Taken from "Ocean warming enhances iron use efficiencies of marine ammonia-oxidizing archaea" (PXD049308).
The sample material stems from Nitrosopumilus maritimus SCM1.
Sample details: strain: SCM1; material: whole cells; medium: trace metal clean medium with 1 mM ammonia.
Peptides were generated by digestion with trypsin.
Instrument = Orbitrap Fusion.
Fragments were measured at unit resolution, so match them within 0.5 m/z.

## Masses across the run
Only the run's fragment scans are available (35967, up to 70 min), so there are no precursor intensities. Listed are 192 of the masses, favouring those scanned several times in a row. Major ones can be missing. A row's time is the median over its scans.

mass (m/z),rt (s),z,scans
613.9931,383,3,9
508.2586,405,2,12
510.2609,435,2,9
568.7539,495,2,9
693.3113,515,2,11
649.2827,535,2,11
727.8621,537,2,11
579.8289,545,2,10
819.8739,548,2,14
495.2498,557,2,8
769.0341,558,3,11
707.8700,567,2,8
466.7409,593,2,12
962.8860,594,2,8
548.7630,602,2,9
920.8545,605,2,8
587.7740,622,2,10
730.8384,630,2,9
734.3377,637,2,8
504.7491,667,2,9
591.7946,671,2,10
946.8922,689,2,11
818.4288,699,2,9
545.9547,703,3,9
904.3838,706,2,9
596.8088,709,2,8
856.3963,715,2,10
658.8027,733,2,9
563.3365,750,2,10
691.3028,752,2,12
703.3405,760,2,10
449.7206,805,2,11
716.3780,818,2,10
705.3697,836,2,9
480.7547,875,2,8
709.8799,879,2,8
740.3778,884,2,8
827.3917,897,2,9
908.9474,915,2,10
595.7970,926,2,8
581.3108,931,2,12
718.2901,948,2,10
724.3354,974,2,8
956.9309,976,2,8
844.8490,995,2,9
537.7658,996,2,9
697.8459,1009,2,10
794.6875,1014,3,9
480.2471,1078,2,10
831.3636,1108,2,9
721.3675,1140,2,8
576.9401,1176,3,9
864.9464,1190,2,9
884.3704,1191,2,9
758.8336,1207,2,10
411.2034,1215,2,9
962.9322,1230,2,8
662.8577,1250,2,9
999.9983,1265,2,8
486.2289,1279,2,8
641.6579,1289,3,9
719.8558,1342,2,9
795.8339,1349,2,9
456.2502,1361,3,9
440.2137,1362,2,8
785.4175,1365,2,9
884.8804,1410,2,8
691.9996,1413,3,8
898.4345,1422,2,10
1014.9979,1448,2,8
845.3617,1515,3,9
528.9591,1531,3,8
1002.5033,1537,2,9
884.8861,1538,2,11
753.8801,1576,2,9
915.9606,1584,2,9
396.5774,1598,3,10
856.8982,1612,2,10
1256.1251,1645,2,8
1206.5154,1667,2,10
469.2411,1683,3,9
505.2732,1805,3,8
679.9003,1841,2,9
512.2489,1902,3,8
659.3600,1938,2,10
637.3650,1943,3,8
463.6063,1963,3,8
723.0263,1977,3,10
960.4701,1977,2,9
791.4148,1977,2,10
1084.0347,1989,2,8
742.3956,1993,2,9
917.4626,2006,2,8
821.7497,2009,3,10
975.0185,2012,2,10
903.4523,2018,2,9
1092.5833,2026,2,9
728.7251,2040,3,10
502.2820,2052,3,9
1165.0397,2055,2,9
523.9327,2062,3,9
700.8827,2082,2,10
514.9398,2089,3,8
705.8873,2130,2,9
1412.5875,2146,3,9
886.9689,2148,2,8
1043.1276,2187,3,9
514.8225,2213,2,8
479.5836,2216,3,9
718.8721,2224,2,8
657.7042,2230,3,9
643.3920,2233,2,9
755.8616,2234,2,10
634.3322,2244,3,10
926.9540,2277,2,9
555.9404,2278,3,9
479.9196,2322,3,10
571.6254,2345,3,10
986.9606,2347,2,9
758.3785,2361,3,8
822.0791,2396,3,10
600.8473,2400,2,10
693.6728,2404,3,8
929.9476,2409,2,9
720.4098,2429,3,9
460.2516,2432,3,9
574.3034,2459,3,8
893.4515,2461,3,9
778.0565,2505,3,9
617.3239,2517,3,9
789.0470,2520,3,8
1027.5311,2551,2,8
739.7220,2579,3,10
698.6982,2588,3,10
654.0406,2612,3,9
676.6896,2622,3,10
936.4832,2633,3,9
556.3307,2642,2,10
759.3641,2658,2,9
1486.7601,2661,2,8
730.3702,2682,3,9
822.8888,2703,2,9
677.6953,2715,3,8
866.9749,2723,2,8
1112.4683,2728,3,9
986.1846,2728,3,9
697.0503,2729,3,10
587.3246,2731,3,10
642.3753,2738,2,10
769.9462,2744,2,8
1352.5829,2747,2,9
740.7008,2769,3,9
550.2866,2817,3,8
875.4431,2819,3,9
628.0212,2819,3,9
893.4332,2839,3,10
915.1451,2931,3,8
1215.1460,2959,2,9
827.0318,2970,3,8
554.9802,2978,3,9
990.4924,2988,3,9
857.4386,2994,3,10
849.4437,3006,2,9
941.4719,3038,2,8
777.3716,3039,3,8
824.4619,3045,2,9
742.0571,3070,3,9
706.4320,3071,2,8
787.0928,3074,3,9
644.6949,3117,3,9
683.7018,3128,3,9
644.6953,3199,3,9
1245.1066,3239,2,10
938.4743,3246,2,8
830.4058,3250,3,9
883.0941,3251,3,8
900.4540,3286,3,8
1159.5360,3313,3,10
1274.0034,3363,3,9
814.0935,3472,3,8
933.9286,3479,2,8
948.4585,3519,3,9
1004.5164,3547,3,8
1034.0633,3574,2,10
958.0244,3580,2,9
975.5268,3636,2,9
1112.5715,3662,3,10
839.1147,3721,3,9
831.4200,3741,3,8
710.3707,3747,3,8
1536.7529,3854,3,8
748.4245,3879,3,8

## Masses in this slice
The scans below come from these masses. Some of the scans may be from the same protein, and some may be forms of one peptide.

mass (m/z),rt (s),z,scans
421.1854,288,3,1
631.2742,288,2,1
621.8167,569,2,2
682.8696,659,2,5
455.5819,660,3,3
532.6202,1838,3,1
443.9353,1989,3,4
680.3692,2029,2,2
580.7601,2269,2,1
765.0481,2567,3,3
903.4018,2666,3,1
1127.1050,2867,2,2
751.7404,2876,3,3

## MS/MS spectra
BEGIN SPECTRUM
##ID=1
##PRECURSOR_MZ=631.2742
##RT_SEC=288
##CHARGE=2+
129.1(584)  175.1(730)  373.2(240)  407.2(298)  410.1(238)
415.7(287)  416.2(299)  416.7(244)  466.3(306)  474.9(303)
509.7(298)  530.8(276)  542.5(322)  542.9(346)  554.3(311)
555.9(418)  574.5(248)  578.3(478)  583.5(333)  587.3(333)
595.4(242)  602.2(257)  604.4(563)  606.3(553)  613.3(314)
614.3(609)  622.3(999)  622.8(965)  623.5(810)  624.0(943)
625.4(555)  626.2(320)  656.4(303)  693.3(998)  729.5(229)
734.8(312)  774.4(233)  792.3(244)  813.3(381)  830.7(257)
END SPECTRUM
Ion assignments:
* 175.1 = y1
* 606.3 = y4
* 693.3 = y5
* 830.7 = y6
* 416.2 = y6++
* 466.3 = y7++
* 509.7 = y8++
* 656.4 = b7
* 410.1 = b8++
* 622.3 = prec-H2O++
Shortlist:
1. EGGSTHSYMHR, probability 99%
Source protein: C2H2-type domain-containing protein (Nmar_0632, A9A399)

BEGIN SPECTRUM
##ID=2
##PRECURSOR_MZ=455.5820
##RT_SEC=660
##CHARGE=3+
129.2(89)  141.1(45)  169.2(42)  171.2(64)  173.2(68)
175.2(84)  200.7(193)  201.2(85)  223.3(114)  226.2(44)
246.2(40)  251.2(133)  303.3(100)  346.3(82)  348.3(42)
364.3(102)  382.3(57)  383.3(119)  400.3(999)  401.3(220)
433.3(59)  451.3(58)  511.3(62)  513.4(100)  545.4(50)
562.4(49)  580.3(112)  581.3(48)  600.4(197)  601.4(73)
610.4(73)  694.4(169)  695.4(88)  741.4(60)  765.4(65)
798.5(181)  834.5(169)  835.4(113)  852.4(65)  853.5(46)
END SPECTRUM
Ion assignments:
* 175.2 = y1
* 303.3 = y3
* 400.3 = y4
* 200.7 = y4++
* 513.4 = y5
* 600.4 = y6
* 251.2 = b2
* 364.3 = b3
* 451.3 = b4
* 226.2 = b4++
* 580.3 = b5
* 694.4 = b6
* 765.4 = b7
* 852.4 = b8
* 382.3 = y4-H2O
* 346.3 = b3-H2O
* 433.3 = b4-H2O
* 562.4 = b5-H2O
* 834.5 = b8-H2O
* 223.3 = a2
* 383.3 = b7++ or y4-NH3
* 401.3 = y4 13C
* 581.3 = b5 13C
* 601.4 = y6 13C
* 695.4 = b6 13C
* 835.4 = b8-H2O 13C
* 853.5 = b8 13C
Shortlist:
1. HIISENASIPAGR, probability 99%
Source protein: Transcriptional regulator protein-like protein (Nmar_1338, A9A2J5)

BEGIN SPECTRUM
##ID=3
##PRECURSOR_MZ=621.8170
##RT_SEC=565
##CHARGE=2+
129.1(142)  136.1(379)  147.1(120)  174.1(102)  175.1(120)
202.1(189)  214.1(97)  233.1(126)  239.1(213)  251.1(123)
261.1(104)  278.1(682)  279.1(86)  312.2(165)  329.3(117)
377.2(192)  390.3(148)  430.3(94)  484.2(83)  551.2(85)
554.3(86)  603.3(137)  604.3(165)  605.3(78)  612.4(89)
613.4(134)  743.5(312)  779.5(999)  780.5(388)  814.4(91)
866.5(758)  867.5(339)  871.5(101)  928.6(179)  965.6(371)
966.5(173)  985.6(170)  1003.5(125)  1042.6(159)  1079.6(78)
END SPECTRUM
Ion assignments:
* 175.1 = y1
* 312.2 = y2
* 554.3 = y4
* 779.5 = y6
* 390.3 = y6++
* 866.5 = y7
* 965.6 = y8
* 1079.6 = y9
* 278.1 = b2
* 377.2 = b3
* 261.1 = b2-NH3
* 780.5 = y6 13C
* 867.5 = y7 13C
* 966.5 = y8 13C
Shortlist:
1. YNVSPQEIHR, probability 99%
Source protein: Transcriptional regulator protein-like protein (Nmar_1338, A9A2J5)

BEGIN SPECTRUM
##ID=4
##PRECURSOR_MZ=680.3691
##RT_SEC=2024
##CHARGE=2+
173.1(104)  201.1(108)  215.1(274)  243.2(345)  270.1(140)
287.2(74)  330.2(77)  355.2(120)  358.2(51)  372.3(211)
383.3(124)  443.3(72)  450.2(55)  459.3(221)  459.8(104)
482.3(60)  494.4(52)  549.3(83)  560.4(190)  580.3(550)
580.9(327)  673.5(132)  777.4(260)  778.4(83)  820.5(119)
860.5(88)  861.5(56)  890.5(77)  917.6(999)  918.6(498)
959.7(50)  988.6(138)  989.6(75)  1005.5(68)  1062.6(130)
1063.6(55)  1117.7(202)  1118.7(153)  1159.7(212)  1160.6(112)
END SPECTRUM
Ion assignments:
* 459.3 = y4
* 560.4 = y5
* 673.5 = y6
* 820.5 = y7
* 917.6 = y8
* 988.6 = y9
* 1117.7 = y10
* 243.2 = b2
* 372.3 = b3
* 443.3 = b4
* 450.2 = y8-H2O++
* 355.2 = b3-NH3
* 215.1 = a2 or y2-NH3
* 918.6 = y8 13C
* 989.6 = y9 13C
* 1118.7 = y10 13C
Shortlist:
1. LEEAPFITNLGR, probability 99%
Source protein: Precorrin-8X methylmutase CbiC/CobH (Nmar_0080, A9A119)

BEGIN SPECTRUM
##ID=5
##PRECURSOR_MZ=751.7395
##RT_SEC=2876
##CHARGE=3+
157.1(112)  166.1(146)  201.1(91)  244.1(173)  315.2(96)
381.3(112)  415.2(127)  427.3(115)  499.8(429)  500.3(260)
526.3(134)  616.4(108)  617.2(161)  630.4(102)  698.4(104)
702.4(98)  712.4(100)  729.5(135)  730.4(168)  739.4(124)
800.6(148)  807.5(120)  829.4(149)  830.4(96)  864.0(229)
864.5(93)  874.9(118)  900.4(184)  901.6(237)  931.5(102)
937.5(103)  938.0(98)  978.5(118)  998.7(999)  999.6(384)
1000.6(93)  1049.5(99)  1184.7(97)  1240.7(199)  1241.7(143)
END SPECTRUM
Ion assignments:
* 616.4 = y5
* 729.5 = y6
* 800.6 = y7
* 901.6 = y8
* 998.7 = y9
* 499.8 = y9++
* 1240.7 = y12
* 617.2 = b6
* 730.4 = b7
* 829.4 = b8
* 415.2 = b8++
* 900.4 = b9
* 1184.7 = b12
* 702.4 = a7
* 712.4 = b7-H2O or y6-NH3
* 830.4 = b8 13C
* 999.6 = y9 13C
* 1241.7 = y12 13C
Shortlist:
1. SDIDEGIVAIGNAPTALQEVIK, probability 99%
Source protein: Precorrin-8X methylmutase CbiC/CobH (Nmar_0080, A9A119)

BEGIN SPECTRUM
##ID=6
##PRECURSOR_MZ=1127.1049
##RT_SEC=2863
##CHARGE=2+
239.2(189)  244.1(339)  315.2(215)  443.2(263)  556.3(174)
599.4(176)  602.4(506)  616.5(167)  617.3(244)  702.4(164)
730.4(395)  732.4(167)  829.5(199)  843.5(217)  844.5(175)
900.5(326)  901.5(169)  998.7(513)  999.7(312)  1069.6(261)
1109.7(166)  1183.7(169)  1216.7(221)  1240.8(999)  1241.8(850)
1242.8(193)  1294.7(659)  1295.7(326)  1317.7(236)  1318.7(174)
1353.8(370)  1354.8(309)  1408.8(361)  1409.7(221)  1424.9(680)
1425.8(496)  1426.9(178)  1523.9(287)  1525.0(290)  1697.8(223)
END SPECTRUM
The same neutral mass as scan 5, at another charge and at about the same time. The peaks in common include scan 5's b6, b7, b8, b9, y5, y9 and y12.
Ion assignments:
* 616.5 = y5
* 998.7 = y9
* 1069.6 = y10
* 1183.7 = y11
* 1240.8 = y12
* 1353.8 = y13
* 1424.9 = y14
* 1523.9 = y15
* 617.3 = b6
* 730.4 = b7
* 829.5 = b8
* 900.5 = b9
* 702.4 = a7
* 599.4 = y5-NH3 or b6-H2O
* 999.7 = y9 13C
* 1241.8 = y12 13C
* 1354.8 = y13 13C
* 1425.8 = y14 13C
* 1525.0 = y15 13C
Shortlist:
1. SDIDEGIVAIGNAPTALQEVIK, probability 99%
Source protein: Precorrin-8X methylmutase CbiC/CobH (Nmar_0080, A9A119)

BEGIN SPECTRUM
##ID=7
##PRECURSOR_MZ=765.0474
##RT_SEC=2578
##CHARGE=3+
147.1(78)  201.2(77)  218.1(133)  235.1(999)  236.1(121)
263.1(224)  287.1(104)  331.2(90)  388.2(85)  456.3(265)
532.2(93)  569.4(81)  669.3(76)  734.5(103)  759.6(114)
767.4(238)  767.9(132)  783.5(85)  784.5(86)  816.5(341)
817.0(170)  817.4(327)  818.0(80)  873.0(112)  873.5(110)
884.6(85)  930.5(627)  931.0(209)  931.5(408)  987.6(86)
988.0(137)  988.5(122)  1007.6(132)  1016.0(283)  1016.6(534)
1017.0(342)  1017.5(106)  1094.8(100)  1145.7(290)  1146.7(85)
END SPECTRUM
Ion assignments:
* 147.1 = y1
* 218.1 = y2
* 331.2 = y3
* 930.5 = y8
* 1145.7 = y10
* 816.5 = y14++
* 873.0 = y15++
* 987.6 = y17++
* 1016.0 = y18++
* 263.1 = b2
* 201.2 = y2-NH3
* 532.2 = b5-NH3
* 235.1 = a2
* 1146.7 = y10 13C
Shortlist:
1. DFGNDIVC(cam)NISKPEIMELAK, probability 90%
Source protein: Precorrin-8X methylmutase CbiC/CobH (Nmar_0080, A9A119)

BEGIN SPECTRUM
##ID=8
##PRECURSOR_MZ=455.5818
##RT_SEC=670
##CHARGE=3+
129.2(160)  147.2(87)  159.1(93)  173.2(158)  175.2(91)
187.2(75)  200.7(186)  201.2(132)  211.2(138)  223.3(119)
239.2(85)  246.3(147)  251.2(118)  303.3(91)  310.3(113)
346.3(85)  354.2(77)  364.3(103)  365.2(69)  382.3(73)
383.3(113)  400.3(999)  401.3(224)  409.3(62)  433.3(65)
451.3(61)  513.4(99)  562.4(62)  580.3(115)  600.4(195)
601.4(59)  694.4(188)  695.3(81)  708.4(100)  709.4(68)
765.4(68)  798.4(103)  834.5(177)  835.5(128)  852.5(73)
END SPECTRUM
The same precursor as scan 2 and at about the same time. The peaks in common include that scan's b7, b8, y1, y3, y4, y4++, y5 and y6.
Ion assignments:
* 175.2 = y1
* 303.3 = y3
* 400.3 = y4
* 200.7 = y4++
* 513.4 = y5
* 600.4 = y6
* 251.2 = b2
* 364.3 = b3
* 451.3 = b4
* 580.3 = b5
* 694.4 = b6
* 765.4 = b7
* 852.5 = b8
* 382.3 = y4-H2O
* 346.3 = b3-H2O
* 433.3 = b4-H2O
* 562.4 = b5-H2O
* 834.5 = b8-H2O
* 223.3 = a2
* 383.3 = b7++ or y4-NH3
* 401.3 = y4 13C
* 601.4 = y6 13C
* 695.3 = b6 13C
Shortlist:
1. HIISENASIPAGR, probability 99%
Source protein: Transcriptional regulator protein-like protein (Nmar_1338, A9A2J5)

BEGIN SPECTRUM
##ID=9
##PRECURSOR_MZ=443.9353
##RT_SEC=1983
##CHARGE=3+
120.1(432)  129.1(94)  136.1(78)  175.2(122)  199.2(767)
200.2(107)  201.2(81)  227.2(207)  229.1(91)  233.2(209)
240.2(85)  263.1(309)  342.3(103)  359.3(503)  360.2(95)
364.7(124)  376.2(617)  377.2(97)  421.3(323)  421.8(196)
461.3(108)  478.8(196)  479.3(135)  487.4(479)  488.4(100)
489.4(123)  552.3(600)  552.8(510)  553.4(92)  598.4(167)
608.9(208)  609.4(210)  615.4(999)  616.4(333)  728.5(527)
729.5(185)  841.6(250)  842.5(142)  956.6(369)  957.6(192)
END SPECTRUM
Ion assignments:
* 175.2 = y1
* 359.3 = y3
* 487.4 = y4
* 615.4 = y5
* 728.5 = y6
* 364.7 = y6++
* 841.6 = y7
* 421.3 = y7++
* 956.6 = y8
* 478.8 = y8++
* 552.3 = y9++
* 608.9 = y10++
* 227.2 = b2
* 489.4 = b4
* 342.3 = y3-NH3
* 598.4 = y5-NH3
* 199.2 = a2
* 461.3 = a4
* 120.1 = imm F
* 360.2 = y3 13C
* 488.4 = y4 13C
* 616.4 = y5 13C
* 729.5 = y6 13C
* 842.5 = y7 13C
* 957.6 = y8 13C
Shortlist:
1. ILFDLIQKPSR, probability 99%
Source protein: Transcriptional regulator protein-like protein (Nmar_1338, A9A2J5)

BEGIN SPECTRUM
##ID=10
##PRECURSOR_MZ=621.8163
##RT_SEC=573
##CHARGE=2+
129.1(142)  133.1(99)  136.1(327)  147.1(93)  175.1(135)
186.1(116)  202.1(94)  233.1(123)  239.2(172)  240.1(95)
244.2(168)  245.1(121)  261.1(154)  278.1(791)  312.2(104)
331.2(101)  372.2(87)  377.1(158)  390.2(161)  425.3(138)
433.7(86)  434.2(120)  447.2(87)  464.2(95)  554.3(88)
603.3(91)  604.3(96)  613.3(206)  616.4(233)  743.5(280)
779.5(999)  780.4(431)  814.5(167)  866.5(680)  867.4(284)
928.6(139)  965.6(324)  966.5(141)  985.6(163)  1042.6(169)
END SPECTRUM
Same precursor as scan 3 and at about the same time. Recurring here: that scan's b3, y1, y2, y4, y6, y6++, y7 and y8.
Ion assignments:
* 175.1 = y1
* 312.2 = y2
* 425.3 = y3
* 554.3 = y4
* 779.5 = y6
* 390.2 = y6++
* 866.5 = y7
* 433.7 = y7++
* 965.6 = y8
* 278.1 = b2
* 377.1 = b3
* 464.2 = b4
* 261.1 = b2-NH3
* 447.2 = b4-NH3
* 780.4 = y6 13C
* 867.4 = y7 13C
* 966.5 = y8 13C
Shortlist:
1. YNVSPQEIHR, probability 99%
Source protein: Transcriptional regulator protein-like protein (Nmar_1338, A9A2J5)

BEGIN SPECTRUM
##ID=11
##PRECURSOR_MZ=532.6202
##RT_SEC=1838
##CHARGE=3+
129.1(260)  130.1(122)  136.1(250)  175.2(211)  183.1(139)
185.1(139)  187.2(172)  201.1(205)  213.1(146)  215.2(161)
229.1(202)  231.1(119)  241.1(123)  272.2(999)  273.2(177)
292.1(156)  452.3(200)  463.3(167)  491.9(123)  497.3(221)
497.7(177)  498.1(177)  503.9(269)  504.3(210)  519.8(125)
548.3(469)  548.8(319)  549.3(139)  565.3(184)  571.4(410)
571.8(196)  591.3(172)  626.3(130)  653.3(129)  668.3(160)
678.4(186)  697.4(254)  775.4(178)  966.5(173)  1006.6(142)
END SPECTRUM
Ion assignments:
* 175.2 = y1
* 571.4 = y10++
* 653.3 = y11++
* 503.9 = y13+++
* 292.1 = b3
* 136.1 = imm Y
Shortlist:
1. SGFYPLLESGKIER, probability 90%
Source protein: Transcriptional regulator protein-like protein (Nmar_1338, A9A2J5)

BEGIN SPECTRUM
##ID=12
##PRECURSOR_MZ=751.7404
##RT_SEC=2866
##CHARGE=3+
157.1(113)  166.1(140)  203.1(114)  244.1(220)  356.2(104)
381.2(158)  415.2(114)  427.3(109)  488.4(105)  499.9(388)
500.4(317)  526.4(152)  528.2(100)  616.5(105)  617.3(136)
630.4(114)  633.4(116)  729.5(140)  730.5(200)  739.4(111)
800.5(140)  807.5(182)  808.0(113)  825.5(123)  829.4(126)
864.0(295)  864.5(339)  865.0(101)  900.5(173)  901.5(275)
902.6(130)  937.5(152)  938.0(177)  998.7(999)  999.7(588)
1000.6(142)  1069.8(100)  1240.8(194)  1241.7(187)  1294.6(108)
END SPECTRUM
The same precursor as scan 5 and at about the same time. The peaks in common include scan 5's b9, y5, y6, y7, y8, y9, y9++ and y12.
Ion assignments:
* 488.4 = y4
* 616.5 = y5
* 729.5 = y6
* 800.5 = y7
* 901.5 = y8
* 998.7 = y9
* 499.9 = y9++
* 1069.8 = y10
* 1240.8 = y12
* 203.1 = b2
* 617.3 = b6
* 730.5 = b7
* 829.4 = b8
* 415.2 = b8++
* 900.5 = b9
* 902.6 = y8 13C
* 999.7 = y9 13C
* 1241.7 = y12 13C
Shortlist:
1. SDIDEGIVAIGNAPTALQEVIK, probability 99%
Source protein: Precorrin-8X methylmutase CbiC/CobH (Nmar_0080, A9A119)

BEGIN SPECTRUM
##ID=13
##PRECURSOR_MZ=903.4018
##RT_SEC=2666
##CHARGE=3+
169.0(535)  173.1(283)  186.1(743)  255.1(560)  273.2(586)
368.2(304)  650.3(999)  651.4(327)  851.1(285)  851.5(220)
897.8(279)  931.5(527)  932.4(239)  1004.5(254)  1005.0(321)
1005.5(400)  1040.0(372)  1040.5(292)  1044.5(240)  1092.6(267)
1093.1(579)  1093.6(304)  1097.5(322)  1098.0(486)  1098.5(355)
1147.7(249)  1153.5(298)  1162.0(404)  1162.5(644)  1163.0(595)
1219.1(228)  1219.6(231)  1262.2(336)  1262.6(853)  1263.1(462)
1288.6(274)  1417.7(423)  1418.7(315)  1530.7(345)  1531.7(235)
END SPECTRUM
Ion assignments:
* 650.3 = y5
* 931.5 = y8
* 1044.5 = y9
* 1288.6 = y11
* 1417.7 = y12
* 1530.7 = y13
* 1004.5 = y17++
* 1040.0 = y18++
* 1097.5 = y19++
* 1162.0 = y20++
* 1262.2 = y22++
* 186.1 = b2
* 273.2 = b3
* 255.1 = b3-H2O
* 368.2 = b4-H2O
* 897.8 = prec-H2O+++
* 651.4 = y5 13C
* 932.4 = y8 13C
* 1418.7 = y12 13C
* 1531.7 = y13 13C
Shortlist:
1. GQSIEDASMQMIEDEIGSHPYNEK, probability 99%
Source protein: Precorrin-8X methylmutase CbiC/CobH (Nmar_0080, A9A119)

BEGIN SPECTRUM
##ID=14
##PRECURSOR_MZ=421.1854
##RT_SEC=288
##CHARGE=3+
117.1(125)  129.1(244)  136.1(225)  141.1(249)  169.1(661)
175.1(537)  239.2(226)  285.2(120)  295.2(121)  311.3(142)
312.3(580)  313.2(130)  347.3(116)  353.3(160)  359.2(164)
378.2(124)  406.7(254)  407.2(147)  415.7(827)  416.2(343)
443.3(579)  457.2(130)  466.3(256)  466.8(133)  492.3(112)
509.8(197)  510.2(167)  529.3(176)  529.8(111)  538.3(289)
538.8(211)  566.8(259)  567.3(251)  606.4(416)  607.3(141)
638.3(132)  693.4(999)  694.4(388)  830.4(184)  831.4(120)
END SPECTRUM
Same neutral mass as scan 1, at another charge and at about the same time. Shared peaks include scan 1's y1, y4, y5, y6, y6++, y7++ and y8++.
Ion assignments:
* 175.1 = y1
* 312.3 = y2
* 443.3 = y3
* 606.4 = y4
* 693.4 = y5
* 347.3 = y5++
* 830.4 = y6
* 415.7 = y6++
* 466.3 = y7++
* 311.3 = y7+++
* 509.8 = y8++
* 538.3 = y9++
* 566.8 = y10++
* 285.2 = b6++
* 295.2 = y2-NH3
* 406.7 = y6-H2O++
* 457.2 = y7-H2O++
* 529.3 = y9-H2O++
* 169.1 = b2-H2O
* 638.3 = b7-H2O
* 136.1 = imm Y
* 607.3 = y4 13C
* 694.4 = y5 13C
* 831.4 = y6 13C
Shortlist:
1. EGGSTHSYMHR, probability 99%
Source protein: C2H2-type domain-containing protein (Nmar_0632, A9A399)

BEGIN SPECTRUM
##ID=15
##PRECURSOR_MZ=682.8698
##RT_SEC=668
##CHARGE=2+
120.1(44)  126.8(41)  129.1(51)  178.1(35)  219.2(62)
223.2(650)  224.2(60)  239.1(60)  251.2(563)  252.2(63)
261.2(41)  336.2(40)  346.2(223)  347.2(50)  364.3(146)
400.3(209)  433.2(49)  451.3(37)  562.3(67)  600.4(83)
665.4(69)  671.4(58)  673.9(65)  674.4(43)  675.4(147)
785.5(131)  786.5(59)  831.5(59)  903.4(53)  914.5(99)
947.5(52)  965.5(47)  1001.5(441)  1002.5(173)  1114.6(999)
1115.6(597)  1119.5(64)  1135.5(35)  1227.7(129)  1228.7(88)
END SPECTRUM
Same neutral mass as scan 2, at another charge and at about the same time. Recurring here: that scan's b2, b3, b4, y4 and y6.
Ion assignments:
* 400.3 = y4
* 600.4 = y6
* 671.4 = y7
* 785.5 = y8
* 914.5 = y9
* 1001.5 = y10
* 1114.6 = y11
* 1227.7 = y12
* 251.2 = b2
* 364.3 = b3
* 451.3 = b4
* 965.5 = b9
* 346.2 = b3-H2O
* 433.2 = b4-H2O
* 562.3 = b5-H2O
* 947.5 = b9-H2O
* 223.2 = a2
* 673.9 = prec-H2O++
* 786.5 = y8 13C
* 1002.5 = y10 13C
* 1115.6 = y11 13C
* 1228.7 = y12 13C
Shortlist:
1. HIISENASIPAGR, probability 99%
Source protein: Transcriptional regulator protein-like protein (Nmar_1338, A9A2J5)

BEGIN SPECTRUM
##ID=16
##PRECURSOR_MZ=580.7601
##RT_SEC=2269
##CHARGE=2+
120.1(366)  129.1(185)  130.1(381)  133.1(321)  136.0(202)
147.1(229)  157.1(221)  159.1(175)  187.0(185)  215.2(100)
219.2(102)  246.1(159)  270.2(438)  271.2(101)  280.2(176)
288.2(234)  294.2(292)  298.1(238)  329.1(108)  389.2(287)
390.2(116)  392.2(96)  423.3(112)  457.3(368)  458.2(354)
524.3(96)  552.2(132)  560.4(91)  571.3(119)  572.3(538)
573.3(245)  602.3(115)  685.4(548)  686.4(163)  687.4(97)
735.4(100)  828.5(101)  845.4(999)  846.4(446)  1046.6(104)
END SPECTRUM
Ion assignments:
* 147.1 = y1
* 294.2 = y2
* 457.3 = y3
* 572.3 = y4
* 685.4 = y5
* 845.4 = y6
* 423.3 = y6++
* 129.1 = y1-H2O
* 130.1 = y1-NH3
* 828.5 = y6-NH3
* 298.1 = b2-H2O
* 571.3 = b4-H2O
* 288.2 = a2
* 120.1 = imm F
* 136.0 = imm Y
* 159.1 = imm W
* 573.3 = y4 13C
* 686.4 = y5 13C
* 846.4 = y6 13C
Shortlist:
1. EWC(cam)LDYFK, probability 99%
Source protein: Transcriptional regulator protein-like protein (Nmar_1338, A9A2J5)

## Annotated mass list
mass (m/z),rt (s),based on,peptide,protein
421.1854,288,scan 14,EGGSTHSYMHR,C2H2-type domain-containing protein (A9A399)
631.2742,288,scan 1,EGGSTHSYMHR,C2H2-type domain-containing protein (A9A399)
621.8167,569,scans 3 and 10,YNVSPQEIHR,Transcriptional regulator protein-like protein (A9A2J5)
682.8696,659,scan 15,HIISENASIPAGR,Transcriptional regulator protein-like protein (A9A2J5)
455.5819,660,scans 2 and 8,HIISENASIPAGR,Transcriptional regulator protein-like protein (A9A2J5)
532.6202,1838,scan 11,SGFYPLLESGKIER,Transcriptional regulator protein-like protein (A9A2J5)
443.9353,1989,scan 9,ILFDLIQKPSR,Transcriptional regulator protein-like protein (A9A2J5)
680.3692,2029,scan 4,LEEAPFITNLGR,Precorrin-8X methylmutase CbiC/CobH (A9A119)
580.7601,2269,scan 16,EWC(cam)LDYFK,Transcriptional regulator protein-like protein (A9A2J5)
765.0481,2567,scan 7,DFGNDIVC(cam)NISKPEIMELAK,Precorrin-8X methylmutase CbiC/CobH (A9A119)
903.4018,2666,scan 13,GQSIEDASMQMIEDEIGSHPYNEK,Precorrin-8X methylmutase CbiC/CobH (A9A119)
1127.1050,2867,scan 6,SDIDEGIVAIGNAPTALQEVIK,Precorrin-8X methylmutase CbiC/CobH (A9A119)
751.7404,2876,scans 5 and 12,SDIDEGIVAIGNAPTALQEVIK,Precorrin-8X methylmutase CbiC/CobH (A9A119)

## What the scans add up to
- Scans 2, 3, 8, 9, 10, 11, 15 and 16: 5 peptides of Transcriptional regulator protein-like protein (Nmar_1338, A9A2J5). These scans cover residues 22-32, 40-49, 167-179, 186-199 and 242-249 of its 265 residues.
- Scans 4, 5, 6, 7, 12 and 13: 4 peptides of Precorrin-8X methylmutase CbiC/CobH (Nmar_0080, A9A119). These scans cover residues 6-29, 90-109, 125-146 and 178-189 of its 213 residues.